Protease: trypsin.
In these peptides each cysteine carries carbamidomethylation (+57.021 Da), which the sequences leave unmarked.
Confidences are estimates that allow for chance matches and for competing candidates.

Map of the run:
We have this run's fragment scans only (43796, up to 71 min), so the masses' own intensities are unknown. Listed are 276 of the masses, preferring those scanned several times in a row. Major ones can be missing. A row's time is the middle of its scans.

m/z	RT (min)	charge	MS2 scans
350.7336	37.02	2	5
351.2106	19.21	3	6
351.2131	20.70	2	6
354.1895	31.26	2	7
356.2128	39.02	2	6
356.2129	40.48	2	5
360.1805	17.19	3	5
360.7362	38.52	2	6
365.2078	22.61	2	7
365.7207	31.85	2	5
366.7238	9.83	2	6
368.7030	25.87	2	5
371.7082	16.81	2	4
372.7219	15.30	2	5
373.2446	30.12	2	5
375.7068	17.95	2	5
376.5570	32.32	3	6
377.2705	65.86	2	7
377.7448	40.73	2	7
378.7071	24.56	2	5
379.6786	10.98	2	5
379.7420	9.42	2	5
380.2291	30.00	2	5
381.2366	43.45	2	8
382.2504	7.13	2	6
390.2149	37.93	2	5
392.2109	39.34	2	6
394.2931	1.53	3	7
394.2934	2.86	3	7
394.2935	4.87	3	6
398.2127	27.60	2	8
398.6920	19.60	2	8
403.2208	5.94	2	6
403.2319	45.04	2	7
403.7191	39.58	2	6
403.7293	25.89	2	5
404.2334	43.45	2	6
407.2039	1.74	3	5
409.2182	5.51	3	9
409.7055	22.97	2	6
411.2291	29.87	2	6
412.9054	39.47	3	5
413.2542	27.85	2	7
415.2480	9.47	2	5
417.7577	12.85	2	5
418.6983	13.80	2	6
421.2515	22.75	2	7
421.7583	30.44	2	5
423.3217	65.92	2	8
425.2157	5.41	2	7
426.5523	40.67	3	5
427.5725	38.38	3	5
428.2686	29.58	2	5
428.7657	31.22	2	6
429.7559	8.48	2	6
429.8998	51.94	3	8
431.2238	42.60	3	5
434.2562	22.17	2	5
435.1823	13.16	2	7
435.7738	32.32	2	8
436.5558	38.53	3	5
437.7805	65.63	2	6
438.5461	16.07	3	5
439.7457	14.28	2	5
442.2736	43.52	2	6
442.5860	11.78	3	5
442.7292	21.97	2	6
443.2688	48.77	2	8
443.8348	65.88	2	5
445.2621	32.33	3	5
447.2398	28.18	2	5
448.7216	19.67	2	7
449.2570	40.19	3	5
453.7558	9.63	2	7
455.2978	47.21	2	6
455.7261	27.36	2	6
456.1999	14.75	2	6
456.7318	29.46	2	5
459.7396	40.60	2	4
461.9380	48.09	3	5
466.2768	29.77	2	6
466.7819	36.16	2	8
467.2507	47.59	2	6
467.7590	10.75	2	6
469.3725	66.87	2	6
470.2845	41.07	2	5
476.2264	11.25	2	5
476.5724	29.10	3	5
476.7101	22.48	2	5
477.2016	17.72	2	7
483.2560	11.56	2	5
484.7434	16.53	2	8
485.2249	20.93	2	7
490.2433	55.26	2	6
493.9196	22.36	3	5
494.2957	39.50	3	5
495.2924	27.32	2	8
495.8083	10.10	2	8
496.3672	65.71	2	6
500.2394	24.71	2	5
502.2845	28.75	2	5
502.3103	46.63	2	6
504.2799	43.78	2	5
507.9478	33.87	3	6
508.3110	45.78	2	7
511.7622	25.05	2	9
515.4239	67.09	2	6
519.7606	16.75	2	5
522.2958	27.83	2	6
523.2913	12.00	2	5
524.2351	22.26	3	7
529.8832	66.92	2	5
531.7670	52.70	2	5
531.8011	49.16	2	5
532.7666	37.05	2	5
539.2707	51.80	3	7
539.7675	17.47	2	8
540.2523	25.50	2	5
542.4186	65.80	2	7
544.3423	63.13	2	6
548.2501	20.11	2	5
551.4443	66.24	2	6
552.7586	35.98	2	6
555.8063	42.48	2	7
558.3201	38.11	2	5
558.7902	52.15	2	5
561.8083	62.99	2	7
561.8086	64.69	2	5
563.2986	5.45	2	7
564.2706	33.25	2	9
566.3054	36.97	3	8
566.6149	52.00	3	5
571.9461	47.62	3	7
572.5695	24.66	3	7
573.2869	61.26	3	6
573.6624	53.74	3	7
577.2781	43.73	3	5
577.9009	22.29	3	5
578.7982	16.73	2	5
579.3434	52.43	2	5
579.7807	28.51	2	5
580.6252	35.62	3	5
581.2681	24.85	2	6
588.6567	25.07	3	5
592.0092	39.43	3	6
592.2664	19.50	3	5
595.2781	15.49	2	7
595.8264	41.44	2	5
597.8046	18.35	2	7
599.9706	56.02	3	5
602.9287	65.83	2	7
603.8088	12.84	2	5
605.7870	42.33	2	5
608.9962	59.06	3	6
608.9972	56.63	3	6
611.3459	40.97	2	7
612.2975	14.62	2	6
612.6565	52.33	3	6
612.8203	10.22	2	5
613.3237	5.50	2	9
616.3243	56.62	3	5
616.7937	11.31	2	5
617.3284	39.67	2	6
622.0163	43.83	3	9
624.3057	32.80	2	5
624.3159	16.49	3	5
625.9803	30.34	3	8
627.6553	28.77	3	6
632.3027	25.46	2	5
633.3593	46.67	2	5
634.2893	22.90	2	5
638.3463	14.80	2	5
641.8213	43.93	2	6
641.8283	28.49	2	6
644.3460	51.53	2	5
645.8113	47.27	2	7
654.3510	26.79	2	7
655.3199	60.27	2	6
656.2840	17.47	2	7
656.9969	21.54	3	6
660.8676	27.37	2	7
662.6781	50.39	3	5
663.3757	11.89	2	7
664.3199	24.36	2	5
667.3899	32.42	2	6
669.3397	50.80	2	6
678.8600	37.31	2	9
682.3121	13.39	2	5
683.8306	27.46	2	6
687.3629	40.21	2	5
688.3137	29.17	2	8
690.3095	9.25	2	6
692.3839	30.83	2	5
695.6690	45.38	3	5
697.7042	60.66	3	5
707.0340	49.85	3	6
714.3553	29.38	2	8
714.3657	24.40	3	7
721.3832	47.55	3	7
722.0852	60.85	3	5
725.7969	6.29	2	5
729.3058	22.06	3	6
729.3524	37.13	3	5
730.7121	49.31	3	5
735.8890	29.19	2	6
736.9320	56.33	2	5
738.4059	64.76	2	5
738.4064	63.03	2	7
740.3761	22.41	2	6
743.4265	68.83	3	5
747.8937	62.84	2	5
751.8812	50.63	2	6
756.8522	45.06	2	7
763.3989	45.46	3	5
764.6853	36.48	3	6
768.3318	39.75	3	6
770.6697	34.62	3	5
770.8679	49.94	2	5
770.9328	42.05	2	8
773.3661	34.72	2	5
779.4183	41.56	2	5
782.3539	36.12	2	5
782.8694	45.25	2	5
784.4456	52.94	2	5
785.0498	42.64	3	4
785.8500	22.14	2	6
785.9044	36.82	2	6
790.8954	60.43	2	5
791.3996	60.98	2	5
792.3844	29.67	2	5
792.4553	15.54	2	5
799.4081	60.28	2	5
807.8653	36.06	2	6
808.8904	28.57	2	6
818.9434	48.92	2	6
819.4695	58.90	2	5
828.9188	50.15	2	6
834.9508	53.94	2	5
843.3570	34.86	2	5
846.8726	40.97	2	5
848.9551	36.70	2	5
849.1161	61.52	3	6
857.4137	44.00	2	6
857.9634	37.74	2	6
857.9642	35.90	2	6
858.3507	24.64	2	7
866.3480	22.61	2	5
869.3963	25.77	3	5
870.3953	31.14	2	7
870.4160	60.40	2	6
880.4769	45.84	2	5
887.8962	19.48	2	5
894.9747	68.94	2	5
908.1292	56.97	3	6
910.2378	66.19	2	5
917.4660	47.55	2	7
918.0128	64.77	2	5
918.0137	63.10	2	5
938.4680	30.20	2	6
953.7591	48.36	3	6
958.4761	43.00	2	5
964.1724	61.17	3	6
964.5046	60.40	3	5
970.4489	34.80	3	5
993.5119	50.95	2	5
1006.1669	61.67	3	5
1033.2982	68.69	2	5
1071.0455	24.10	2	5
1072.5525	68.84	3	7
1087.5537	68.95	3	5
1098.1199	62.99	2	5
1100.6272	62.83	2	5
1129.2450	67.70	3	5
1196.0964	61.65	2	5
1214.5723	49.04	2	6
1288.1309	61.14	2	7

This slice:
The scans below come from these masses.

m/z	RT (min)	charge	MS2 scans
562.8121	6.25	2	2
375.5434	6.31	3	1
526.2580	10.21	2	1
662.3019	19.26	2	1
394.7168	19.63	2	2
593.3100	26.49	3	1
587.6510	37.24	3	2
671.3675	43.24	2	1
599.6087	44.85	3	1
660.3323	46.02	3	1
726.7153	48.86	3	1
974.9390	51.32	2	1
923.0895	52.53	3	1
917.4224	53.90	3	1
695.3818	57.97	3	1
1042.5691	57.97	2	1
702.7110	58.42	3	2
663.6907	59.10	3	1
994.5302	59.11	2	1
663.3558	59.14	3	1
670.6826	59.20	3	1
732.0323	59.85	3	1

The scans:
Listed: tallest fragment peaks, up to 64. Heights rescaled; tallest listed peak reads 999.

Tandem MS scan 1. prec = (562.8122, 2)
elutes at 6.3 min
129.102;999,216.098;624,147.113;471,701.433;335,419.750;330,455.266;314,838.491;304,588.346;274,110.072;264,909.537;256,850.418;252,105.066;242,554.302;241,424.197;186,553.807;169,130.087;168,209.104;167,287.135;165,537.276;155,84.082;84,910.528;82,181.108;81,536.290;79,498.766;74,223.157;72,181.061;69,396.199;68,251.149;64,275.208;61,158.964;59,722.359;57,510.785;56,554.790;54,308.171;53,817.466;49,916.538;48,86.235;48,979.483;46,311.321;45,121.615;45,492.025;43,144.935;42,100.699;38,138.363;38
Possible sequences:
#1 SQAHINAGAKK: high
Peak annotations:
129.102;999 y1-H2O,216.098;624 b2,147.113;471 y1,701.433;335 y7,419.750;330 y8^2+,455.266;314 y9^2+,838.491;304 y8,588.346;274 y6,110.072;264 immonium H,909.537;256 y9,850.418;252 b9,105.066;242 unknown,554.302;241 precursor-NH3^2+,424.197;186 b4,553.807;169 precursor-H2O^2+,130.087;168 y1-NH3,209.104;167 int. AH,287.135;165 b3,537.276;155 b5,84.082;84 immonium K-NH3,910.528;82 unknown,181.108;81 int. AH-CO,536.290;79 unknown,498.766;74 unknown,223.157;72 int. HI-CO,181.061;69 unknown,396.199;68 a4,251.149;64 int. HI,275.208;61 y2,158.964;59 unknown,722.359;57 b7,510.785;56 y10-NH3^2+,554.790;54 unknown,308.171;53 unknown,817.466;49 unknown,916.538;48 unknown,86.235;48 unknown,979.483;46 unknown,311.321;45 unknown,121.615;45 unknown,492.025;43 unknown,144.935;42 unknown,100.699;38 unknown,138.363;38 unknown

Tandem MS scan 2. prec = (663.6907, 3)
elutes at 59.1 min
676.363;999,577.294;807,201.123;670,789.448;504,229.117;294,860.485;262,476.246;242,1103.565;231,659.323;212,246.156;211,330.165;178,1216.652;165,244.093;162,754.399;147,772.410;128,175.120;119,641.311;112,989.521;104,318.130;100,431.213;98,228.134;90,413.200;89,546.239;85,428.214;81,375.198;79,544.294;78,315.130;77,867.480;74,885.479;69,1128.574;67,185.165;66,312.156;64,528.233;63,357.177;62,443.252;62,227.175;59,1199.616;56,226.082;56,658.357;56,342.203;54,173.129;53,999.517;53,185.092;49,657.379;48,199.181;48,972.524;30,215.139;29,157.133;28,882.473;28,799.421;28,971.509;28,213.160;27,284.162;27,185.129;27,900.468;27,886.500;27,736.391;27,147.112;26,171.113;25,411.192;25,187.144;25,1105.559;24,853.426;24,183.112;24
Possible sequences:
#1 DLTTDLIINEAIVTTEAR picked at isotope +1: high
Peak annotations:
676.363;999 y6,577.294;807 y5,201.123;670 a2,789.448;504 y7,229.117;294 b2,860.485;262 y8,476.246;242 y4,1103.565;231 y10,659.323;212 b6,246.156;211 y2,330.165;178 b3,1216.652;165 y11,244.093;162 int. NE,754.399;147 b7-H2O,772.410;128 b7,175.120;119 y1,641.311;112 b6-H2O,989.521;104 y9,318.130;100 int. TTD,431.213;98 b4,228.134;90 int. IN,413.200;89 b4-H2O,546.239;85 b5,428.214;81 int. INEA,375.198;79 y3,544.294;78 unknown,315.130;77 int. NEA,867.480;74 b8-H2O,885.479;69 b8,1128.574;67 b10,185.165;66 int. IV-CO,312.156;64 b3-H2O,528.233;63 b5-H2O,357.177;62 int. INE,443.252;62 int. TDLI,227.175;59 int. LI,1199.616;56 b11,226.082;56 int. NE-H2O,658.357;56 y6-H2O,342.203;54 int. DLI,173.129;53 unknown,999.517;53 unknown,185.092;49 unknown,657.379;48 unknown,199.181;48 int. LI-CO,972.524;30 unknown,215.139;29 int. LT,157.133;28 int. AI-CO,882.473;28 unknown,799.421;28 unknown,971.509;28 y9-H2O,213.160;27 int. IV,284.162;27 unknown,185.129;27 int. AI,900.468;27 unknown,886.500;27 unknown,736.391;27 unknown,147.112;26 unknown,171.113;25 unknown,411.192;25 unknown,187.144;25 int. LT-CO,1105.559;24 unknown,853.426;24 unknown,183.112;24 unknown

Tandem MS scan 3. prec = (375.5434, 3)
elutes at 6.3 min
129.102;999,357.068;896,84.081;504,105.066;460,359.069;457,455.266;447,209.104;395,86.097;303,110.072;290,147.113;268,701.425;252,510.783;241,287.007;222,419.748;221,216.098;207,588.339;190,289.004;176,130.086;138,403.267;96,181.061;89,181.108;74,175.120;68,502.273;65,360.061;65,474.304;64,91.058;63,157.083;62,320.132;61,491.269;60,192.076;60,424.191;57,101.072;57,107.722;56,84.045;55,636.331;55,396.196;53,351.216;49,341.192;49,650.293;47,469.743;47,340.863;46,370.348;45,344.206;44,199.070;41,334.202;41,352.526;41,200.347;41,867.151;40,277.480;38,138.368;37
The same neutral mass as scan 1, at another charge and at about the same time. The peaks in common include that scan's b2, b4, y1, y6, y7, y8^2+ and y9^2+.
Possible sequences:
#1 SQAHINAGAKK: high
Peak annotations:
129.102;999 y1-H2O,357.068;896 unknown,84.081;504 immonium K-NH3,105.066;460 unknown,359.069;457 unknown,455.266;447 y9^2+,209.104;395 unknown,86.097;303 immonium L/I,110.072;290 immonium H,147.113;268 y1,701.425;252 y7,510.783;241 y10-NH3^2+,287.007;222 unknown,419.748;221 y8^2+,216.098;207 b2,588.339;190 y6,289.004;176 unknown,130.086;138 y1-NH3,403.267;96 y4,181.061;89 unknown,181.108;74 unknown,175.120;68 unknown,502.273;65 unknown,360.061;65 unknown,474.304;64 y5,91.058;63 unknown,157.083;62 unknown,320.132;61 unknown,491.269;60 unknown,192.076;60 unknown,424.191;57 b4,101.072;57 immonium Q,107.722;56 unknown,84.045;55 immonium Q-NH3,636.331;55 unknown,396.196;53 a4,351.216;49 y7^2+,341.192;49 unknown,650.293;47 unknown,469.743;47 unknown,340.863;46 unknown,370.348;45 unknown,344.206;44 unknown,199.070;41 b2-NH3,334.202;41 unknown,352.526;41 unknown,200.347;41 unknown,867.151;40 unknown,277.480;38 unknown,138.368;37 unknown

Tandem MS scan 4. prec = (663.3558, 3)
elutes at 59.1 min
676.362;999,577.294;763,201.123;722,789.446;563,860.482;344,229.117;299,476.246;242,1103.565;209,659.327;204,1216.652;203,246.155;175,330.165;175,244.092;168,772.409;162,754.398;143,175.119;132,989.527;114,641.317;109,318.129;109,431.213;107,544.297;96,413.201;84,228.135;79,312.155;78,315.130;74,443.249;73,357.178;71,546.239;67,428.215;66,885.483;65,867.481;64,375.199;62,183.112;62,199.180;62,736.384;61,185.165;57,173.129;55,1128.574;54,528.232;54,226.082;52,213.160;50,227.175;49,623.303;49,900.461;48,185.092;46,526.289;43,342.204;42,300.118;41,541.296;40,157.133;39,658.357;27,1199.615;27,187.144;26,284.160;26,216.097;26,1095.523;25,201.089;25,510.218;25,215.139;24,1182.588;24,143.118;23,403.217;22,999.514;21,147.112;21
Possible sequences:
#1 DLTTDLIINEAIVTTEAR: high
Peak annotations:
676.362;999 y6,577.294;763 y5,201.123;722 a2,789.446;563 y7,860.482;344 y8,229.117;299 b2,476.246;242 y4,1103.565;209 y10,659.327;204 b6,1216.652;203 y11,246.155;175 y2,330.165;175 b3,244.092;168 int. NE,772.409;162 b7,754.398;143 b7-H2O,175.119;132 y1,989.527;114 y9,641.317;109 b6-H2O,318.129;109 int. TTD,431.213;107 b4,544.297;96 unknown,413.201;84 b4-H2O,228.135;79 int. IN,312.155;78 b3-H2O,315.130;74 int. NEA,443.249;73 int. TDLI,357.178;71 int. INE,546.239;67 b5,428.215;66 int. INEA,885.483;65 b8,867.481;64 b8-H2O,375.199;62 y3,183.112;62 unknown,199.180;62 int. LI-CO,736.384;61 unknown,185.165;57 int. IV-CO,173.129;55 unknown,1128.574;54 b10,528.232;54 b5-H2O,226.082;52 int. NE-H2O,213.160;50 int. IV,227.175;49 int. LI,623.303;49 unknown,900.461;48 unknown,185.092;46 unknown,526.289;43 unknown,342.204;42 int. DLI,300.118;41 int. TTD-H2O,541.296;40 unknown,157.133;39 unknown,658.357;27 y6-H2O,1199.615;27 b11,187.144;26 int. LT-CO,284.160;26 unknown,216.097;26 int. NE-CO,1095.523;25 unknown,201.089;25 unknown,510.218;25 unknown,215.139;24 int. LT,1182.588;24 b11-NH3,143.118;23 unknown,403.217;22 a4,999.514;21 unknown,147.112;21 unknown

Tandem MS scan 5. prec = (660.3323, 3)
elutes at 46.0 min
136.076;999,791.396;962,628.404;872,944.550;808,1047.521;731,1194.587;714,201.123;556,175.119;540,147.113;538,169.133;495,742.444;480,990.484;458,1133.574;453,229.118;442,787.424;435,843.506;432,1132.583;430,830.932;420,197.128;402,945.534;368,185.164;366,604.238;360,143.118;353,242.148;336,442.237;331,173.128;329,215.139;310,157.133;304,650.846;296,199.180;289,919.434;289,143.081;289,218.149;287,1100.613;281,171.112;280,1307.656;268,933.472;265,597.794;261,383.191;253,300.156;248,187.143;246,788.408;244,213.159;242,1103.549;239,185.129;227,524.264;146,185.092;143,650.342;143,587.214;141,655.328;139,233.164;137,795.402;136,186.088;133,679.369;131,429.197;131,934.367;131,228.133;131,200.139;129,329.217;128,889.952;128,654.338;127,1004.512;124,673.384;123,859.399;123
Possible sequences:
#1 ANDM(+15.99)GVICGVTTNPSLIAK picked at isotope +2: high
Peak annotations:
136.076;999 unknown,791.396;962 unknown,628.404;872 y6,944.550;808 y9,1047.521;731 unknown,1194.587;714 unknown,201.123;556 y2-NH3,175.119;540 unknown,147.113;538 y1,169.133;495 unknown,742.444;480 y7,990.484;458 unknown,1133.574;453 unknown,229.118;442 unknown,787.424;435 unknown,843.506;432 y8,1132.583;430 unknown,830.932;420 unknown,197.128;402 unknown,945.534;368 unknown,185.164;366 unknown,604.238;360 b6,143.118;353 unknown,242.148;336 unknown,442.237;331 unknown,173.128;329 unknown,215.139;310 unknown,157.133;304 unknown,650.846;296 unknown,199.180;289 unknown,919.434;289 unknown,143.081;289 unknown,218.149;287 y2,1100.613;281 y11,171.112;280 unknown,1307.656;268 unknown,933.472;265 unknown,597.794;261 unknown,383.191;253 unknown,300.156;248 unknown,187.143;246 unknown,788.408;244 unknown,213.159;242 unknown,1103.549;239 unknown,185.129;227 unknown,524.264;146 unknown,185.092;143 unknown,650.342;143 unknown,587.214;141 b6-NH3,655.328;139 unknown,233.164;137 unknown,795.402;136 unknown,186.088;133 b2,679.369;131 unknown,429.197;131 unknown,934.367;131 b9,228.133;131 unknown,200.139;129 y2-H2O,329.217;128 unknown,889.952;128 unknown,654.338;127 unknown,1004.512;124 unknown,673.384;123 unknown,859.399;123 unknown

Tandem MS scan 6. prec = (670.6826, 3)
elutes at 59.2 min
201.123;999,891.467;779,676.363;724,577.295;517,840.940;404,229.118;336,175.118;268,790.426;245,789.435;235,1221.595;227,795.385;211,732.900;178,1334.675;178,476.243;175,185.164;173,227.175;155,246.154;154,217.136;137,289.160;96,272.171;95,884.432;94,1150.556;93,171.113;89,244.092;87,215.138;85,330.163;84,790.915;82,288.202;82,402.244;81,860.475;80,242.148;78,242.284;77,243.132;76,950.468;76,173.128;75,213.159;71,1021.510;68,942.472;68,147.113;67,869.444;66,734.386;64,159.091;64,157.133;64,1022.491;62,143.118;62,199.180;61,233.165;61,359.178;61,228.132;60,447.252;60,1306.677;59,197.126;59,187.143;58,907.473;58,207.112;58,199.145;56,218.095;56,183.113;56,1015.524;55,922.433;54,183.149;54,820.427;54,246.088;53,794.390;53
Possible sequences: none found

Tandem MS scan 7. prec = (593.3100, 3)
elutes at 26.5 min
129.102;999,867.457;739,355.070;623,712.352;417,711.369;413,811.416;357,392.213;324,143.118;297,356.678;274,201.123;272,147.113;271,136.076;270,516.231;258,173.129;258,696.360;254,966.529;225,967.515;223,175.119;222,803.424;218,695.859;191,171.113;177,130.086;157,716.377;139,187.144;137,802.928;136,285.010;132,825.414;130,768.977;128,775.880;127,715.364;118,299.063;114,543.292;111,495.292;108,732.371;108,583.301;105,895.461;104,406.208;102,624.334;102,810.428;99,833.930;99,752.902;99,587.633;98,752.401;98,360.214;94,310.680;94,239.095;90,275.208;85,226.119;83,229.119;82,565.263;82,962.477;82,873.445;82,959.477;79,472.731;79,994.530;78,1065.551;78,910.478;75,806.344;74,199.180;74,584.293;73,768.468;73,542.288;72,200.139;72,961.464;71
Possible sequences:
#1 SLIHNM(+15.99)VVGVSEGYKK picked at isotope +1: fairly high
Peak annotations:
129.102;999 y1-H2O,867.457;739 y8,355.070;623 unknown,712.352;417 b6,711.369;413 y6,811.416;357 b7,392.213;324 unknown,143.118;297 unknown,356.678;274 b6^2+,201.123;272 b2,147.113;271 y1,136.076;270 immonium Y,516.231;258 unknown,173.129;258 a2,696.360;254 unknown,966.529;225 y9,967.515;223 b9,175.119;222 unknown,803.424;218 unknown,695.859;191 unknown,171.113;177 unknown,130.086;157 y1-NH3,716.377;139 unknown,187.144;137 unknown,802.928;136 unknown,285.010;132 unknown,825.414;130 unknown,768.977;128 unknown,775.880;127 unknown,715.364;118 unknown,299.063;114 unknown,543.292;111 unknown,495.292;108 y4,732.371;108 y13^2+,583.301;105 unknown,895.461;104 unknown,406.208;102 b7^2+,624.334;102 y5,810.428;99 y7,833.930;99 unknown,752.902;99 unknown,587.633;98 unknown,752.401;98 unknown,360.214;94 unknown,310.680;94 unknown,239.095;90 unknown,275.208;85 y2,226.119;83 unknown,229.119;82 unknown,565.263;82 unknown,962.477;82 unknown,873.445;82 unknown,959.477;79 unknown,472.731;79 unknown,994.530;78 unknown,1065.551;78 unknown,910.478;75 b8,806.344;74 unknown,199.180;74 unknown,584.293;73 unknown,768.468;73 unknown,542.288;72 unknown,200.139;72 unknown,961.464;71 unknown

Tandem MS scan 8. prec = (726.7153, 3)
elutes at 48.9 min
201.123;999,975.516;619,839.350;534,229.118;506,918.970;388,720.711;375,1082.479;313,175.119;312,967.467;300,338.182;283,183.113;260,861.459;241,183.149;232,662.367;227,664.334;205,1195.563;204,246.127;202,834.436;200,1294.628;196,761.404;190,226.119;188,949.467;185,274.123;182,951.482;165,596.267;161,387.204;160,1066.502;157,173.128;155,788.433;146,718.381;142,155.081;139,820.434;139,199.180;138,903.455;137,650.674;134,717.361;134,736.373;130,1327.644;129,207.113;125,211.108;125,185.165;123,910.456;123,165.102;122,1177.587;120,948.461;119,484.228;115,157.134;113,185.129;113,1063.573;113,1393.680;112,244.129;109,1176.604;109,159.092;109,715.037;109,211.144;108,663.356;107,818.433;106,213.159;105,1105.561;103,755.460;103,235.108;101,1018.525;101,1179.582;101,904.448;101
Possible sequences:
#1 EVLDSLKVVIDKNEEEYR: high
Peak annotations:
201.123;999 a2,975.516;619 y16^2+,839.350;534 y6,229.118;506 b2,918.970;388 y15^2+,720.711;375 precursor-H2O^3+,1082.479;313 y8,175.119;312 y1,967.467;300 unknown,338.182;283 y2,183.113;260 unknown,861.459;241 y14^2+,183.149;232 unknown,662.367;227 unknown,664.334;205 unknown,1195.563;204 y9,246.127;202 unknown,834.436;200 unknown,1294.628;196 y10,761.404;190 y12^2+,226.119;188 unknown,949.467;185 unknown,274.123;182 unknown,951.482;165 unknown,596.267;161 y4,387.204;160 unknown,1066.502;157 unknown,173.128;155 unknown,788.433;146 unknown,718.381;142 unknown,155.081;139 unknown,820.434;139 unknown,199.180;138 unknown,903.455;137 unknown,650.674;134 y16^3+,717.361;134 unknown,736.373;130 unknown,1327.644;129 unknown,207.113;125 unknown,211.108;125 b2-H2O,185.165;123 int. VL-CO,910.456;123 y15-NH3^2+,165.102;122 unknown,1177.587;120 unknown,948.461;119 unknown,484.228;115 y7^2+,157.134;113 unknown,185.129;113 unknown,1063.573;113 unknown,1393.680;112 y11,244.129;109 int. DK,1176.604;109 unknown,159.092;109 unknown,715.037;109 unknown,211.144;108 unknown,663.356;107 unknown,818.433;106 unknown,213.159;105 int. VL,1105.561;103 unknown,755.460;103 unknown,235.108;101 unknown,1018.525;101 unknown,1179.582;101 unknown,904.448;101 unknown

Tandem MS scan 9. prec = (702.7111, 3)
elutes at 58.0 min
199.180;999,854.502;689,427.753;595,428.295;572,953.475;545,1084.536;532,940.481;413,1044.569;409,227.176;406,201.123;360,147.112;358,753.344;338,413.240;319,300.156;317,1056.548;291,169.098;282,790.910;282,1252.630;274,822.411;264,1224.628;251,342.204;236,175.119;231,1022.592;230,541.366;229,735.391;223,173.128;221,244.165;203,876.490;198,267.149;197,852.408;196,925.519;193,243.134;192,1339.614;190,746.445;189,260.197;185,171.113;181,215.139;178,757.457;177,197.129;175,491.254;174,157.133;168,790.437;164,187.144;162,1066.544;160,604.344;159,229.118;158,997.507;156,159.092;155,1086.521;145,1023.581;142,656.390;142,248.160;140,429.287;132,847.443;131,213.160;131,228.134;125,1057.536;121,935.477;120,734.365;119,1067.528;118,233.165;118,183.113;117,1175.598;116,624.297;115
Possible sequences:
#1 LLDAILEYMPAPTDIPAIK, carrying a sodium ion in place of a proton (+21.982 Da) at an undetermined site: fairly high
Peak annotations:
199.180;999 a2,854.502;689 y8,427.753;595 y8^2+,428.295;572 y4,953.475;545 unknown,1084.536;532 b9,940.481;413 y17^2+,1044.569;409 unknown,227.176;406 b2,201.123;360 int. LD-CO,147.112;358 y1,753.344;338 unknown,413.240;319 b4,300.156;317 int. LDA,1056.548;291 a9,169.098;282 int. PA,790.910;282 y14^2+,1252.630;274 b11,822.411;264 unknown,1224.628;251 a11,342.204;236 b3,175.119;231 unknown,1022.592;230 y10,541.366;229 y5,735.391;223 unknown,173.128;221 unknown,244.165;203 unknown,876.490;198 unknown,267.149;197 unknown,852.408;196 unknown,925.519;193 unknown,243.134;192 unknown,1339.614;190 unknown,746.445;189 unknown,260.197;185 y2,171.113;181 unknown,215.139;178 unknown,757.457;177 y7,197.129;175 unknown,491.254;174 unknown,157.133;168 unknown,790.437;164 b7,187.144;162 unknown,1066.544;160 b9-H2O,604.344;159 unknown,229.118;158 int. LD,997.507;156 unknown,159.092;155 unknown,1086.521;145 unknown,1023.581;142 unknown,656.390;142 y6,248.160;140 unknown,429.287;132 unknown,847.443;131 y15^2+,213.160;131 unknown,228.134;125 unknown,1057.536;121 unknown,935.477;120 b8-H2O,734.365;119 y13^2+,1067.528;118 unknown,233.165;118 unknown,183.113;117 unknown,1175.598;116 unknown,624.297;115 unknown

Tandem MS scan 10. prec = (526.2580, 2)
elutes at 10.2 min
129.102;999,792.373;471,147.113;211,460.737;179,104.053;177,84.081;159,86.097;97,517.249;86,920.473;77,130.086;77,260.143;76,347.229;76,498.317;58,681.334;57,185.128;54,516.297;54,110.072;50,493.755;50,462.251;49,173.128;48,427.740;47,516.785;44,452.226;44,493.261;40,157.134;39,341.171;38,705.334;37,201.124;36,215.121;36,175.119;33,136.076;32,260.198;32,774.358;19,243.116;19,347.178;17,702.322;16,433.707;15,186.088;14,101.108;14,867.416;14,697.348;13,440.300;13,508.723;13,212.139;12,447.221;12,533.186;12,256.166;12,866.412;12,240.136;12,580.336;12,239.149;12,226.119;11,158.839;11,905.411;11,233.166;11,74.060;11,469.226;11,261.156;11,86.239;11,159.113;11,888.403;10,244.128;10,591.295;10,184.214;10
Possible sequences:
#1 MKSNEDSLK: high
Peak annotations:
129.102;999 y1-H2O,792.373;471 y7,147.113;211 y1,460.737;179 y8^2+,104.053;177 immonium M,84.081;159 immonium K-NH3,86.097;97 immonium L/I,517.249;86 precursor-H2O^2+,920.473;77 y8,130.086;77 y1-NH3,260.143;76 b2,347.229;76 y3,498.317;58 unknown,681.334;57 unknown,185.128;54 unknown,516.297;54 unknown,110.072;50 unknown,493.755;50 unknown,462.251;49 y4,173.128;48 int. SL-CO,427.740;47 unknown,516.785;44 unknown,452.226;44 y8-NH3^2+,493.261;40 unknown,157.134;39 unknown,341.171;38 unknown,705.334;37 y6,201.124;36 int. SL,215.121;36 unknown,175.119;33 unknown,136.076;32 unknown,260.198;32 y2,774.358;19 y7-H2O,243.116;19 b2-NH3,347.178;17 b3,702.322;16 unknown,433.707;15 unknown,186.088;14 unknown,101.108;14 immonium K,867.416;14 unknown,697.348;13 unknown,440.300;13 unknown,508.723;13 unknown,212.139;12 unknown,447.221;12 unknown,533.186;12 unknown,256.166;12 unknown,866.412;12 unknown,240.136;12 unknown,580.336;12 unknown,239.149;12 unknown,226.119;11 unknown,158.839;11 unknown,905.411;11 b8,233.166;11 unknown,74.060;11 unknown,469.226;11 unknown,261.156;11 unknown,86.239;11 unknown,159.113;11 unknown,888.403;10 unknown,244.128;10 unknown,591.295;10 y5,184.214;10 unknown

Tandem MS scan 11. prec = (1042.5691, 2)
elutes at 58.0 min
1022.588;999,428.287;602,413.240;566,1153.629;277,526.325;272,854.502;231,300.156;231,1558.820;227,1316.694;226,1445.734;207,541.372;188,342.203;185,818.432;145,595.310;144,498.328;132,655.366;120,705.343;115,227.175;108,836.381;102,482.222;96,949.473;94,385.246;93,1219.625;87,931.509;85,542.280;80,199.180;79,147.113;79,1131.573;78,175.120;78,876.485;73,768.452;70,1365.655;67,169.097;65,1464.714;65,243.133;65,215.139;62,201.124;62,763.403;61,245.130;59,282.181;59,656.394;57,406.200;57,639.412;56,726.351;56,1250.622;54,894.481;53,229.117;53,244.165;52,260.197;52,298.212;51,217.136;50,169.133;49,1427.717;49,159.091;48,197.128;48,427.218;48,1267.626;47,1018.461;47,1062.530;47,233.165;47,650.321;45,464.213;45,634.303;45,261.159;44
Relative to scan 9, this peptide measures about 21.99 Da lighter. The peaks in common include that scan's b4, y1, y2, y4, y5, y6, y8 and y10. Shifted by that mass: scan 9's b7 to 768.452.
Possible sequences:
#1 LLDAILEYMPAPTDIPAIK: high
Peak annotations:
1022.588;999 y10,428.287;602 y4,413.240;566 b4,1153.629;277 y11,526.325;272 b5,854.502;231 y8,300.156;231 int. LDA,1558.820;227 y14,1316.694;226 y12,1445.734;207 y13,541.372;188 y5,342.203;185 b3,818.432;145 unknown,595.310;144 int. PAPTDI,498.328;132 a5,655.366;120 unknown,705.343;115 unknown,227.175;108 b2,836.381;102 unknown,482.222;96 int. PAPTD,949.473;94 unknown,385.246;93 a4,1219.625;87 unknown,931.509;85 b8,542.280;80 unknown,199.180;79 a2,147.113;79 y1,1131.573;78 unknown,175.120;78 unknown,876.485;73 unknown,768.452;70 b7,1365.655;67 unknown,169.097;65 int. PA,1464.714;65 unknown,243.133;65 int. LE,215.139;62 int. LE-CO,201.124;62 int. LD-CO,763.403;61 unknown,245.130;59 unknown,282.181;59 int. IPA,656.394;57 y6,406.200;57 int. LEY,639.412;56 b6,726.351;56 unknown,1250.622;54 unknown,894.481;53 unknown,229.117;53 int. LD,244.165;52 unknown,260.197;52 y2,298.212;51 int. AIL,217.136;50 unknown,169.133;49 unknown,1427.717;49 y13-H2O,159.091;48 unknown,197.128;48 unknown,427.218;48 int. PTDI,1267.626;47 unknown,1018.461;47 unknown,1062.530;47 unknown,233.165;47 unknown,650.321;45 unknown,464.213;45 unknown,634.303;45 unknown,261.159;44 unknown

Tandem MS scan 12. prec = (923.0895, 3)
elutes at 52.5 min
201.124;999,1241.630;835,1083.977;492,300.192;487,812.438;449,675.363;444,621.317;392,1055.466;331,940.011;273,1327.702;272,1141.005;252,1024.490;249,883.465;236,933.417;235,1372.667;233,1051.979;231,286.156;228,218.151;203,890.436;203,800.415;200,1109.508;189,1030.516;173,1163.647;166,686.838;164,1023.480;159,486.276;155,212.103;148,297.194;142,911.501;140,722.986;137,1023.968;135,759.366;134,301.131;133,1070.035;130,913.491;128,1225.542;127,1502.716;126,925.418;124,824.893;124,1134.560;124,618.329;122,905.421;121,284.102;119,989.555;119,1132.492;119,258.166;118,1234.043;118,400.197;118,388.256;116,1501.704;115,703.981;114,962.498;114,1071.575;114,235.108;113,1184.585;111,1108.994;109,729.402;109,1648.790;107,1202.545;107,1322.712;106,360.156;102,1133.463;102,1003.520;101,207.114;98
Possible sequences:
#1 TVVWNGPM(+15.99)GCFEMPNFAHGTEAVAK picked at isotope +1: fairly high
#2 TVVWNGP(+15.99)MGCFEMPNFAHGTEAVAK picked at isotope +1: very low
The peaks do not settle the modification site.
Peak annotations (top candidate):
201.124;999 b2,1241.630;835 y12,1083.977;492 y20^2+,300.192;487 b3,812.438;449 y8,675.363;444 y7,621.317;392 y12^2+,1055.466;331 y19^2+,940.011;273 unknown,1327.702;272 unknown,1141.005;252 y21^2+,1024.490;249 unknown,883.465;236 y9,933.417;235 y17^2+,1372.667;233 y13,1051.979;231 y20-CH4SO^2+,286.156;228 int. VW,218.151;203 y2,890.436;203 unknown,800.415;200 unknown,1109.508;189 unknown,1030.516;173 unknown,1163.647;166 unknown,686.838;164 y13^2+,1023.480;159 unknown,486.276;155 b4,212.103;148 int. PN,297.194;142 unknown,911.501;140 unknown,722.986;137 unknown,1023.968;135 unknown,759.366;134 unknown,301.131;133 int. WN,1070.035;130 unknown,913.491;128 unknown,1225.542;127 b22^2+,1502.716;126 y14 isotope,925.418;124 unknown,824.893;124 y15^2+,1134.560;124 unknown,618.329;122 unknown,905.421;121 unknown,284.102;119 unknown,989.555;119 unknown,1132.492;119 y21-NH3^2+,258.166;118 unknown,1234.043;118 y22^2+,400.197;118 int. VWN,388.256;116 y4,1501.704;115 y14,703.981;114 unknown,962.498;114 unknown,1071.575;114 unknown,235.108;113 unknown,1184.585;111 unknown,1108.994;109 y21-CH4SO^2+,729.402;109 unknown,1648.790;107 y15,1202.545;107 unknown,1322.712;106 unknown,360.156;102 unknown,1133.463;102 unknown,1003.520;101 unknown,207.114;98 unknown

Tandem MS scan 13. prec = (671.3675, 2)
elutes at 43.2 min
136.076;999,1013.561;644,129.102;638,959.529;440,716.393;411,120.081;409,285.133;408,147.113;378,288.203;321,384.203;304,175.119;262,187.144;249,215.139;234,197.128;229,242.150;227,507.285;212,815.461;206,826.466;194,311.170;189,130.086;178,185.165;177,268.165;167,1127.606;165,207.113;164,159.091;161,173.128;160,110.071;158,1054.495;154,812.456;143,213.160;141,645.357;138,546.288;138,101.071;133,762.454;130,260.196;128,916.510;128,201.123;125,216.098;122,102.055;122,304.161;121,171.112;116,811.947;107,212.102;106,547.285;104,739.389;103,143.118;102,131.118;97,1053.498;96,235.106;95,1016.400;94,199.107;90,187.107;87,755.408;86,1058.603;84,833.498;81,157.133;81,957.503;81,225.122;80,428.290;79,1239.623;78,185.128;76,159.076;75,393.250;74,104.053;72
Possible sequences:
#1 ITNPTVAVLEER: fairly high
Peak annotations:
136.076;999 unknown,1013.561;644 y9,129.102;638 unknown,959.529;440 unknown,716.393;411 y6,120.081;409 unknown,285.133;408 unknown,147.113;378 unknown,288.203;321 unknown,384.203;304 unknown,175.119;262 y1,187.144;249 a2,215.139;234 b2,197.128;229 b2-H2O,242.150;227 unknown,507.285;212 y9^2+,815.461;206 y7,826.466;194 unknown,311.170;189 b3-H2O,130.086;178 unknown,185.165;177 unknown,268.165;167 unknown,1127.606;165 y10,207.113;164 unknown,159.091;161 unknown,173.128;160 unknown,110.071;158 unknown,1054.495;154 unknown,812.456;143 unknown,213.160;141 unknown,645.357;138 y5,546.288;138 y4,101.071;133 unknown,762.454;130 unknown,260.196;128 unknown,916.510;128 y8,201.123;125 unknown,216.098;122 unknown,102.055;122 immonium E,304.161;121 y2,171.112;116 unknown,811.947;107 unknown,212.102;106 unknown,547.285;104 unknown,739.389;103 unknown,143.118;102 unknown,131.118;97 unknown,1053.498;96 unknown,235.106;95 unknown,1016.400;94 unknown,199.107;90 unknown,187.107;87 unknown,755.408;86 unknown,1058.603;84 unknown,833.498;81 unknown,157.133;81 unknown,957.503;81 unknown,225.122;80 unknown,428.290;79 unknown,1239.623;78 unknown,185.128;76 unknown,159.076;75 unknown,393.250;74 unknown,104.053;72 unknown

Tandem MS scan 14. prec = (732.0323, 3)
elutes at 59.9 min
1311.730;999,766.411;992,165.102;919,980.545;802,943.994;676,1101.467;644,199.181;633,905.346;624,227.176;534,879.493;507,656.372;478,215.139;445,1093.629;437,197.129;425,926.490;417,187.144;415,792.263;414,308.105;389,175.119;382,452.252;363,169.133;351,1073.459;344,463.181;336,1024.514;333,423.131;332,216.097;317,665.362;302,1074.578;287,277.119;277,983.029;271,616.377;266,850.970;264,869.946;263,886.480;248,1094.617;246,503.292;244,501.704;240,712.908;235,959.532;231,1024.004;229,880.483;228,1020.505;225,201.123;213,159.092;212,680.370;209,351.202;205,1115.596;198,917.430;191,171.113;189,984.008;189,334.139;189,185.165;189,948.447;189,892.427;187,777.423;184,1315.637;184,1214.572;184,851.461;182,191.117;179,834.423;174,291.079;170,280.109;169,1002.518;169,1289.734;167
Possible sequences:
#1 FCDAFEIPVLTLTNVTGFK, carrying a sodium ion in place of a proton (+21.982 Da) at an undetermined site: fairly high
Peak annotations:
1311.730;999 unknown,766.411;992 y7,165.102;919 unknown,980.545;802 y9,943.994;676 y17^2+,1101.467;644 b9,199.181;633 unknown,905.346;624 b7,227.176;534 unknown,879.493;507 y8,656.372;478 unknown,215.139;445 unknown,1093.629;437 y10,197.129;425 unknown,926.490;417 unknown,187.144;415 unknown,792.263;414 b6,308.105;389 b2,175.119;382 unknown,452.252;363 y4,169.133;351 unknown,1073.459;344 unknown,463.181;336 unknown,1024.514;333 y18^2+ isotope,423.131;332 b3,216.097;317 unknown,665.362;302 y6,1074.578;287 unknown,277.119;277 unknown,983.029;271 unknown,616.377;266 unknown,850.970;264 y15^2+,869.946;263 unknown,886.480;248 y16^2+,1094.617;246 unknown,503.292;244 unknown,501.704;240 unknown,712.908;235 unknown,959.532;231 unknown,1024.004;229 y18^2+,880.483;228 unknown,1020.505;225 unknown,201.123;213 unknown,159.092;212 unknown,680.370;209 unknown,351.202;205 y3,1115.596;198 unknown,917.430;191 unknown,171.113;189 unknown,984.008;189 unknown,334.139;189 int. DAF,185.165;189 unknown,948.447;189 unknown,892.427;187 unknown,777.423;184 y14^2+,1315.637;184 unknown,1214.572;184 b10,851.461;182 unknown,191.117;179 unknown,834.423;174 unknown,291.079;170 unknown,280.109;169 a2,1002.518;169 unknown,1289.734;167 y12

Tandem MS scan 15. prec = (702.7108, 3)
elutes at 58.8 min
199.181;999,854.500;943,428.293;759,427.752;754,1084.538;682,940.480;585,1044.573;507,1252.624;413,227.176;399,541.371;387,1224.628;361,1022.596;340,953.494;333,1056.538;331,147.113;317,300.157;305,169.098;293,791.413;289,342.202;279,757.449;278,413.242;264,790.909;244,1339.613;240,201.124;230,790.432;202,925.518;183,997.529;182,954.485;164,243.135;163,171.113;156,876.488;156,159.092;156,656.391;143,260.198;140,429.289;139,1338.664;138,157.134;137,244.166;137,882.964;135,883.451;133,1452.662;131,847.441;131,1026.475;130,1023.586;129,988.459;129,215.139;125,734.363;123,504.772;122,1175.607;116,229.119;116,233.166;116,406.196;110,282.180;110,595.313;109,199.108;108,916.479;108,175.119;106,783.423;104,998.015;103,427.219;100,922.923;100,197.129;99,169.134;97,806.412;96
The same precursor as scan 9. Recurring here: scan 9's y7, y8, y8^2+, y10, y13^2+, y14^2+, y15^2+ and y17^2+.
Possible sequences:
#1 LLDAILEYMPAPTDIPAIK plus a sodium ion in place of a proton (+21.982 Da), site not determined: fairly high
Peak annotations:
199.181;999 a2,854.500;943 y8,428.293;759 y4,427.752;754 y8^2+,1084.538;682 b9,940.480;585 y17^2+,1044.573;507 unknown,1252.624;413 b11,227.176;399 b2,541.371;387 y5,1224.628;361 a11,1022.596;340 y10,953.494;333 b8,1056.538;331 a9,147.113;317 y1,300.157;305 int. LDA,169.098;293 int. PA,791.413;289 y14^2+ isotope,342.202;279 b3,757.449;278 y7,413.242;264 b4,790.909;244 y14^2+,1339.613;240 unknown,201.124;230 int. LD-CO,790.432;202 b7,925.518;183 unknown,997.529;182 unknown,954.485;164 unknown,243.135;163 unknown,171.113;156 int. PT-CO,876.488;156 unknown,159.092;156 unknown,656.391;143 y6,260.198;140 y2,429.289;139 unknown,1338.664;138 unknown,157.134;137 unknown,244.166;137 unknown,882.964;135 y16^2+,883.451;133 unknown,1452.662;131 unknown,847.441;131 y15^2+,1026.475;130 unknown,1023.586;129 unknown,988.459;129 unknown,215.139;125 unknown,734.363;123 y13^2+,504.772;122 unknown,1175.607;116 unknown,229.119;116 int. LD,233.166;116 unknown,406.196;110 unknown,282.180;110 int. IPA,595.313;109 int. PAPTDI,199.108;108 int. PT,916.479;108 unknown,175.119;106 unknown,783.423;104 unknown,998.015;103 unknown,427.219;100 int. PTDI,922.923;100 unknown,197.129;99 unknown,169.134;97 unknown,806.412;96 unknown

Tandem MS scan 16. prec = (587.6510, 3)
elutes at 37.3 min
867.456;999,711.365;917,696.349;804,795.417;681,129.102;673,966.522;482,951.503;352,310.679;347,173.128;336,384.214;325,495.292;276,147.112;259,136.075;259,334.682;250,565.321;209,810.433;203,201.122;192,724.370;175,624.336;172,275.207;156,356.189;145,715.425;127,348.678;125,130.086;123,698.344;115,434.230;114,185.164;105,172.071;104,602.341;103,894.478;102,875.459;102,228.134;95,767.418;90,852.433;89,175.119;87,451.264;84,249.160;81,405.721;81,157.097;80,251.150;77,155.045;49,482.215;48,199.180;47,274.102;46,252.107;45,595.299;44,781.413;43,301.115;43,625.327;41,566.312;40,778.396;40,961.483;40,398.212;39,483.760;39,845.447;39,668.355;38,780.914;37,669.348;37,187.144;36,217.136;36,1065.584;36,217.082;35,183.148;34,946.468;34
Possible sequences:
#1 SLIHNMVVGVSEGYKK: high
Peak annotations:
867.456;999 y8,711.365;917 y6,696.349;804 b6,795.417;681 b7,129.102;673 y1-H2O,966.522;482 y9,951.503;352 b9,310.679;347 unknown,173.128;336 a2,384.214;325 unknown,495.292;276 y4,147.112;259 y1,136.075;259 immonium Y,334.682;250 unknown,565.321;209 unknown,810.433;203 y7,201.122;192 b2,724.370;175 y13^2+,624.336;172 y5,275.207;156 y2,356.189;145 y6^2+,715.425;127 unknown,348.678;125 b6^2+,130.086;123 y1-NH3,698.344;115 unknown,434.230;114 y8^2+,185.164;105 unknown,172.071;104 unknown,602.341;103 unknown,894.478;102 b8,875.459;102 unknown,228.134;95 unknown,767.418;90 a7,852.433;89 unknown,175.119;87 unknown,451.264;84 b4,249.160;81 unknown,405.721;81 y7^2+,157.097;80 int. VG,251.150;77 int. IH,155.045;49 unknown,482.215;48 int. HNMV,199.180;47 unknown,274.102;46 int. SEG,252.107;45 int. HN,595.299;44 unknown,781.413;43 y14^2+ isotope,301.115;43 unknown,625.327;41 unknown,566.312;40 unknown,778.396;40 b7-NH3,961.483;40 unknown,398.212;39 b7^2+,483.760;39 y9^2+,845.447;39 unknown,668.355;38 a6,780.914;37 y14^2+,669.348;37 unknown,187.144;36 unknown,217.136;36 unknown,1065.584;36 y10,217.082;35 int. SE,183.148;34 unknown,946.468;34 unknown

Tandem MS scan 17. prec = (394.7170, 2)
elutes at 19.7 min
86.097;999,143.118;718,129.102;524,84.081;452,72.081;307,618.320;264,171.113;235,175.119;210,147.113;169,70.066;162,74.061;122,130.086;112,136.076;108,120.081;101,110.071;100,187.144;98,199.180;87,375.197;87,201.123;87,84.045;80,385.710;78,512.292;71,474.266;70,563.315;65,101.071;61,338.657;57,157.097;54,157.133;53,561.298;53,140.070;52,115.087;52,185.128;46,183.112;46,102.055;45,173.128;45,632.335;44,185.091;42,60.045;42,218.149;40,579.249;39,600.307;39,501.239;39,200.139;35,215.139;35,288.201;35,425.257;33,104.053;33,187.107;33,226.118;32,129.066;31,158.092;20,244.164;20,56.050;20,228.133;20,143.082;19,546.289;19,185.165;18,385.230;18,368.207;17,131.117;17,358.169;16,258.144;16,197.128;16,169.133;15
Possible sequences:
#1 GLGSVAER: medium
Peak annotations:
86.097;999 immonium L/I,143.118;718 a2,129.102;524 unknown,84.081;452 unknown,72.081;307 immonium V,618.320;264 y6,171.113;235 b2,175.119;210 y1,147.113;169 unknown,70.066;162 unknown,74.061;122 unknown,130.086;112 unknown,136.076;108 unknown,120.081;101 unknown,110.071;100 unknown,187.144;98 unknown,199.180;87 unknown,375.197;87 y3,201.123;87 unknown,84.045;80 immonium E-H2O,385.710;78 precursor-H2O^2+,512.292;71 unknown,474.266;70 y4,563.315;65 unknown,101.071;61 unknown,338.657;57 unknown,157.097;54 unknown,157.133;53 unknown,561.298;53 y5,140.070;52 unknown,115.087;52 unknown,185.128;46 unknown,183.112;46 unknown,102.055;45 immonium E,173.128;45 unknown,632.335;44 unknown,185.091;42 unknown,60.045;42 immonium S,218.149;40 unknown,579.249;39 unknown,600.307;39 y6-H2O,501.239;39 unknown,200.139;35 a3,215.139;35 unknown,288.201;35 unknown,425.257;33 unknown,104.053;33 unknown,187.107;33 int. SV,226.118;32 unknown,129.066;31 unknown,158.092;20 y1-NH3,244.164;20 unknown,56.050;20 unknown,228.133;20 b3,143.082;19 unknown,546.289;19 unknown,185.165;18 unknown,385.230;18 unknown,368.207;17 unknown,131.117;17 unknown,358.169;16 y3-NH3,258.144;16 int. LGS,197.128;16 unknown,169.133;15 unknown

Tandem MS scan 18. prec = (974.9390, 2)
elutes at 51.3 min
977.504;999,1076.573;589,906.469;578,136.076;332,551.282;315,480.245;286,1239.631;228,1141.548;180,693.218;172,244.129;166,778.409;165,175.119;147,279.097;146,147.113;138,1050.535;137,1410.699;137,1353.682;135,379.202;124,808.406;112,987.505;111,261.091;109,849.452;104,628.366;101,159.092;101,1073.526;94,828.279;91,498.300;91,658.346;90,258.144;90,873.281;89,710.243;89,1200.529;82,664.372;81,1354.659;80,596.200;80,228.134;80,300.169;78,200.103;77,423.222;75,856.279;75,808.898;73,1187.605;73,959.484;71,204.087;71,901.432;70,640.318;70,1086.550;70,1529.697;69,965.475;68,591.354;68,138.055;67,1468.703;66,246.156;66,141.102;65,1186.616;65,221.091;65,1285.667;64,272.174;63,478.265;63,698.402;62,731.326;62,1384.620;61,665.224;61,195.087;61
Possible sequences:
#1 YDMEGNYVAGANIAGFEK: high
Peak annotations:
977.504;999 y10,1076.573;589 y11,906.469;578 y9,136.076;332 immonium Y,551.282;315 y5,480.245;286 y4,1239.631;228 y12,1141.548;180 unknown,693.218;172 b6-NH3,244.129;166 unknown,778.409;165 y7,175.119;147 unknown,279.097;146 b2,147.113;138 y1,1050.535;137 unknown,1410.699;137 y14,1353.682;135 y13,379.202;124 unknown,808.406;112 unknown,987.505;111 unknown,261.091;109 int. ME,849.452;104 y8,628.366;101 unknown,159.092;101 unknown,1073.526;94 unknown,828.279;91 unknown,498.300;91 unknown,658.346;90 unknown,258.144;90 y2-H2O,873.281;89 unknown,710.243;89 b6,1200.529;82 unknown,664.372;81 y6,1354.659;80 unknown,596.200;80 b5,228.134;80 int. NI,300.169;78 unknown,200.103;77 int. AGA,423.222;75 y3,856.279;75 b7-NH3,808.898;73 unknown,1187.605;73 unknown,959.484;71 y10-H2O,204.087;71 unknown,901.432;70 unknown,640.318;70 unknown,1086.550;70 unknown,1529.697;69 unknown,965.475;68 unknown,591.354;68 unknown,138.055;67 unknown,1468.703;66 unknown,246.156;66 unknown,141.102;65 unknown,1186.616;65 unknown,221.091;65 unknown,1285.667;64 unknown,272.174;63 unknown,478.265;63 unknown,698.402;62 unknown,731.326;62 unknown,1384.620;61 unknown,665.224;61 unknown,195.087;61 unknown

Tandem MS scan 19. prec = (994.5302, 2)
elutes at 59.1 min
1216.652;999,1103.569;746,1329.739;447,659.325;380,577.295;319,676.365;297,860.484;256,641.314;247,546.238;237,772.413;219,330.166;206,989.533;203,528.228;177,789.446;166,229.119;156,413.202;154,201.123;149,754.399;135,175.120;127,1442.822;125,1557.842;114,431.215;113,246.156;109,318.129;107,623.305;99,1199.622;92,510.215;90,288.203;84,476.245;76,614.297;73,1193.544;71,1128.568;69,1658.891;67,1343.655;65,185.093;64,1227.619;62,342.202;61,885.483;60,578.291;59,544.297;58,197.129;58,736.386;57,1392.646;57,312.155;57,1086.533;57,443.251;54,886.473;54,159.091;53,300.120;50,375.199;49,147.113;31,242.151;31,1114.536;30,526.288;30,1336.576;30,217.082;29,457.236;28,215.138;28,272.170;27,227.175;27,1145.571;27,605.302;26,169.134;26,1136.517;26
Same neutral mass as scan 4, in a different charge state and at about the same time. Shared peaks include that scan's y4, y5, y6, y7, y8, y9, y10 and y11.
Possible sequences:
#1 DLTTDLIINEAIVTTEAR: high
Peak annotations:
1216.652;999 y11,1103.569;746 y10,1329.739;447 y12,659.325;380 b6,577.295;319 y5,676.365;297 y6,860.484;256 y8,641.314;247 b6-H2O,546.238;237 b5,772.413;219 b7,330.166;206 b3,989.533;203 y9,528.228;177 b5-H2O,789.446;166 y7,229.119;156 b2,413.202;154 b4-H2O,201.123;149 a2,754.399;135 b7-H2O,175.120;127 y1,1442.822;125 y13,1557.842;114 y14,431.215;113 b4,246.156;109 y2,318.129;107 int. TTD,623.305;99 unknown,1199.622;92 b11,510.215;90 unknown,288.203;84 unknown,476.245;76 y4,614.297;73 unknown,1193.544;71 unknown,1128.568;69 b10,1658.891;67 y15,1343.655;65 unknown,185.093;64 unknown,1227.619;62 unknown,342.202;61 int. DLI,885.483;60 b8,578.291;59 unknown,544.297;58 unknown,197.129;58 int. LT-H2O,736.386;57 unknown,1392.646;57 unknown,312.155;57 b3-H2O,1086.533;57 y10-NH3,443.251;54 int. TDLI,886.473;54 unknown,159.091;53 unknown,300.120;50 int. TTD-H2O,375.199;49 y3,147.113;31 unknown,242.151;31 unknown,1114.536;30 unknown,526.288;30 unknown,1336.576;30 unknown,217.082;29 int. TD,457.236;28 unknown,215.138;28 int. LT,272.170;27 unknown,227.175;27 int. LI,1145.571;27 unknown,605.302;26 unknown,169.134;26 unknown,1136.517;26 unknown

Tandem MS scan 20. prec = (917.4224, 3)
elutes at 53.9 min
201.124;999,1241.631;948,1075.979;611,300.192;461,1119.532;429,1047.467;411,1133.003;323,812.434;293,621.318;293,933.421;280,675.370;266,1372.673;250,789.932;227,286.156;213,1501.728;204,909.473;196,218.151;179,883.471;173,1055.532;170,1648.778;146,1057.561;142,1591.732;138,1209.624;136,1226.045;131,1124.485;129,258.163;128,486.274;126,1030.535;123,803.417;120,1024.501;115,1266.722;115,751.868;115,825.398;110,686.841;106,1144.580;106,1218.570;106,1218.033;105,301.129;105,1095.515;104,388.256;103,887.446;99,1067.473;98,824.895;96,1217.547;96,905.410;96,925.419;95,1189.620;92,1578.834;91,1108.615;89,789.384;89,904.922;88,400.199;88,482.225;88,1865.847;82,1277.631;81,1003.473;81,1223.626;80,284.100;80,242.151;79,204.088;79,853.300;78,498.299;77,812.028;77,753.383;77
Possible sequences:
#1 TVVWNGPMGCFEMPNFAHGTEAVAK: high
Peak annotations:
201.124;999 b2,1241.631;948 y12,1075.979;611 y20^2+,300.192;461 b3,1119.532;429 unknown,1047.467;411 y19^2+,1133.003;323 y21^2+,812.434;293 y8,621.318;293 y12^2+,933.421;280 y17^2+,675.370;266 y7,1372.673;250 y13,789.932;227 unknown,286.156;213 int. VW,1501.728;204 y14,909.473;196 unknown,218.151;179 y2,883.471;173 y9,1055.532;170 unknown,1648.778;146 y15,1057.561;142 unknown,1591.732;138 unknown,1209.624;136 unknown,1226.045;131 y22^2+,1124.485;129 y21-NH3^2+,258.163;128 int. VW-CO,486.274;126 b4,1030.535;123 y10,803.417;120 unknown,1024.501;115 unknown,1266.722;115 unknown,751.868;115 unknown,825.398;110 y15^2+ isotope,686.841;106 y13^2+,1144.580;106 y11,1218.570;106 unknown,1218.033;105 unknown,301.129;105 int. WN,1095.515;104 unknown,388.256;103 y4,887.446;99 unknown,1067.473;98 y20-NH3^2+,824.895;96 y15^2+,1217.547;96 unknown,905.410;96 unknown,925.419;95 b9-NH3,1189.620;92 unknown,1578.834;91 unknown,1108.615;89 unknown,789.384;89 unknown,904.922;88 y16^2+,400.199;88 int. VWN,482.225;88 unknown,1865.847;82 y17,1277.631;81 unknown,1003.473;81 unknown,1223.626;80 y12-H2O,284.100;80 unknown,242.151;79 int. AVA,204.088;79 unknown,853.300;78 unknown,498.299;77 unknown,812.028;77 unknown,753.383;77 unknown

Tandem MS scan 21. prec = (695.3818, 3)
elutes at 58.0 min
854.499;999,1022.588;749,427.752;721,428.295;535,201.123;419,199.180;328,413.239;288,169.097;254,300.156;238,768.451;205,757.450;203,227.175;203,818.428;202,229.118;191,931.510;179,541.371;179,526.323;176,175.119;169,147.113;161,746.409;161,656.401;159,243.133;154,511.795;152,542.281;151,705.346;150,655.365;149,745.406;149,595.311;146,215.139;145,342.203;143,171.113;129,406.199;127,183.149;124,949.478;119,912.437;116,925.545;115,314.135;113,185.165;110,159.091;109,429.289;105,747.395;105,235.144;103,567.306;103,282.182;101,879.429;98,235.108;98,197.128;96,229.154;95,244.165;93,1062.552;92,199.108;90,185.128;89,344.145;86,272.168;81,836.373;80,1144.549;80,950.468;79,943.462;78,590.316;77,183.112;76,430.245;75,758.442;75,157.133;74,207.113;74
The same neutral mass as scan 11, in a different charge state and at about the same time. Shared peaks include scan 11's b5, b7, b8, y1, y5, y6, y8 and y10.
Possible sequences:
#1 LLDAILEYMPAPTDIPAIK: high
Peak annotations:
854.499;999 y8,1022.588;749 y10,427.752;721 y8^2+,428.295;535 unknown,201.123;419 int. LD-CO,199.180;328 a2,413.239;288 b4,169.097;254 int. PA,300.156;238 int. LDA,768.451;205 b7,757.450;203 y7,227.175;203 b2,818.428;202 unknown,229.118;191 int. LD,931.510;179 b8,541.371;179 y5,526.323;176 b5,175.119;169 unknown,147.113;161 y1,746.409;161 unknown,656.401;159 y6,243.133;154 int. LE,511.795;152 y10^2+,542.281;151 unknown,705.346;150 unknown,655.365;149 unknown,745.406;149 unknown,595.311;146 int. PAPTDI,215.139;145 int. LE-CO,342.203;143 b3,171.113;129 int. PT-CO,406.199;127 int. LEY,183.149;124 unknown,949.478;119 unknown,912.437;116 unknown,925.545;115 unknown,314.135;113 int. PTD,185.165;110 unknown,159.091;109 unknown,429.289;105 unknown,747.395;105 unknown,235.144;103 unknown,567.306;103 unknown,282.182;101 int. IPA,879.429;98 unknown,235.108;98 unknown,197.128;96 unknown,229.154;95 unknown,244.165;93 unknown,1062.552;92 b9,199.108;90 int. PT,185.128;89 int. AI,344.145;86 unknown,272.168;81 unknown,836.373;80 unknown,1144.549;80 unknown,950.468;79 unknown,943.462;78 unknown,590.316;77 unknown,183.112;76 unknown,430.245;75 unknown,758.442;75 unknown,157.133;74 int. AI-CO,207.113;74 unknown

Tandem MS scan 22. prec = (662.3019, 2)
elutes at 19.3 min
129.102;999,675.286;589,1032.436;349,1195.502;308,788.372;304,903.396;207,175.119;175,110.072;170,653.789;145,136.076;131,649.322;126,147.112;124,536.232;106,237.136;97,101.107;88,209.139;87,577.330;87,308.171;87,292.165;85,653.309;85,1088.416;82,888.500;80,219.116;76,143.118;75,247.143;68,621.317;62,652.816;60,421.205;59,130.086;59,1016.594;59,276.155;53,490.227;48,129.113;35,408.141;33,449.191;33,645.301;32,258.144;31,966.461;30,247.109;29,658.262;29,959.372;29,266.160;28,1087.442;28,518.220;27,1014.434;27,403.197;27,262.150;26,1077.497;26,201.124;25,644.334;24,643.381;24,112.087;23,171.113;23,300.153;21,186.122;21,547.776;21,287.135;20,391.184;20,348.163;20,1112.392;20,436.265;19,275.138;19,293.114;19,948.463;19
Possible sequences:
#1 KYEDLPENCR: high
Peak annotations:
129.102;999 unknown,675.286;589 y5,1032.436;349 y8,1195.502;308 y9,788.372;304 y6,903.396;207 y7,175.119;175 y1,110.072;170 unknown,653.789;145 precursor-NH3^2+,136.076;131 immonium Y,649.322;126 b5,147.112;124 unknown,536.232;106 b4,237.136;97 unknown,101.107;88 a1,209.139;87 unknown,577.330;87 unknown,308.171;87 unknown,292.165;85 b2,653.309;85 unknown,1088.416;82 unknown,888.500;80 unknown,219.116;76 unknown,143.118;75 unknown,247.143;68 unknown,621.317;62 unknown,652.816;60 unknown,421.205;59 b3,130.086;59 unknown,1016.594;59 unknown,276.155;53 unknown,490.227;48 unknown,129.113;35 immonium R,408.141;33 int. YED,449.191;33 y3,645.301;32 unknown,258.144;31 unknown,966.461;30 unknown,247.109;29 unknown,658.262;29 y5-NH3,959.372;29 unknown,266.160;28 unknown,1087.442;28 unknown,518.220;27 b4-H2O,1014.434;27 y8-H2O,403.197;27 b3-H2O,262.150;26 unknown,1077.497;26 unknown,201.124;25 unknown,644.334;24 unknown,643.381;24 unknown,112.087;23 immonium R-NH3,171.113;23 unknown,300.153;21 unknown,186.122;21 unknown,547.776;21 unknown,287.135;20 unknown,391.184;20 unknown,348.163;20 unknown,1112.392;20 unknown,436.265;19 unknown,275.138;19 b2-NH3,293.114;19 int. YE,948.463;19 unknown

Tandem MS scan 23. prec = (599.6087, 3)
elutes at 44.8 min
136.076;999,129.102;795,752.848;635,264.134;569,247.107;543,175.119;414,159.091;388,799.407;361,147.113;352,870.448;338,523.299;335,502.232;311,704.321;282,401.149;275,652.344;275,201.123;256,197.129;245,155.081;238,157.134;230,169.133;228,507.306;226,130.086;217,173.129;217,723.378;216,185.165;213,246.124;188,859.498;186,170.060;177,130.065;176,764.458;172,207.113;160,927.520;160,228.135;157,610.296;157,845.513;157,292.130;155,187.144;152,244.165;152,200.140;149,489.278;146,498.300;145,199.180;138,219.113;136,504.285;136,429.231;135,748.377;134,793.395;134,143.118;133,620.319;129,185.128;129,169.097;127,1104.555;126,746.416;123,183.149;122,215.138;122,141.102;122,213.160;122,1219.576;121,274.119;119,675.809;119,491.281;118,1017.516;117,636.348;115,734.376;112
Possible sequences:
#1 QYPGMDSFAFEGYKR picked at isotope +1: high
Peak annotations:
136.076;999 immonium Y,129.102;795 unknown,752.848;635 y13^2+,264.134;569 a2,247.107;543 unknown,175.119;414 y1,159.091;388 unknown,799.407;361 y6,147.113;352 unknown,870.448;338 y7,523.299;335 y4,502.232;311 y13^3+,704.321;282 y12^2+,401.149;275 int. PGMD,652.344;275 y5,201.123;256 unknown,197.129;245 unknown,155.081;238 unknown,157.134;230 unknown,169.133;228 unknown,507.306;226 unknown,130.086;217 unknown,173.129;217 unknown,723.378;216 unknown,185.165;213 unknown,246.124;188 unknown,859.498;186 unknown,170.060;177 unknown,130.065;176 unknown,764.458;172 unknown,207.113;160 unknown,927.520;160 unknown,228.135;157 unknown,610.296;157 y10^2+,845.513;157 unknown,292.130;155 b2,187.144;152 unknown,244.165;152 unknown,200.140;149 unknown,489.278;146 unknown,498.300;145 unknown,199.180;138 unknown,219.113;136 unknown,504.285;136 unknown,429.231;135 unknown,748.377;134 unknown,793.395;134 unknown,143.118;133 unknown,620.319;129 unknown,185.128;129 unknown,169.097;127 unknown,1104.555;126 y9,746.416;123 unknown,183.149;122 unknown,215.138;122 unknown,141.102;122 unknown,213.160;122 unknown,1219.576;121 y10,274.119;119 b2-H2O,675.809;119 y11^2+,491.281;118 unknown,1017.516;117 y8,636.348;115 unknown,734.376;112 unknown

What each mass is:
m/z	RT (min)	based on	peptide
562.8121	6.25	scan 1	SQAHINAGAKK
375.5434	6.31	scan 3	SQAHINAGAKK
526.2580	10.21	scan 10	MKSNEDSLK
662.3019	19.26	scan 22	KYEDLPENCR
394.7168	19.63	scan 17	GLGSVAER (uncertain)
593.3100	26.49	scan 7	SLIHNM(+15.99)VVGVSEGYKK picked at isotope +1
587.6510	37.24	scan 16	SLIHNMVVGVSEGYKK
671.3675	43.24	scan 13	ITNPTVAVLEER
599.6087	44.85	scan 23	QYPGMDSFAFEGYKR picked at isotope +1
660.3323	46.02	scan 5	ANDM(+15.99)GVICGVTTNPSLIAK picked at isotope +2
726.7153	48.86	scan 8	EVLDSLKVVIDKNEEEYR
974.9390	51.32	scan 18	YDMEGNYVAGANIAGFEK
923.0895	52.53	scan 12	TVVWNGPM(+15.99)GCFEMPNFAHGTEAVAK picked at isotope +1 (site uncertain)
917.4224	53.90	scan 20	TVVWNGPMGCFEMPNFAHGTEAVAK
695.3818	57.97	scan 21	LLDAILEYMPAPTDIPAIK
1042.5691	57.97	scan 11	LLDAILEYMPAPTDIPAIK
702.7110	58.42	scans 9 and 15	LLDAILEYMPAPTDIPAIK plus a sodium ion in place of a proton (+21.982 Da), site not determined
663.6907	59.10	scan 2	DLTTDLIINEAIVTTEAR picked at isotope +1
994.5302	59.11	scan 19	DLTTDLIINEAIVTTEAR
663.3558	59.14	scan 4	DLTTDLIINEAIVTTEAR
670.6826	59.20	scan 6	not assigned
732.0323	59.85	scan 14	FCDAFEIPVLTLTNVTGFK + a sodium ion in place of a proton (+21.982 Da) (site open)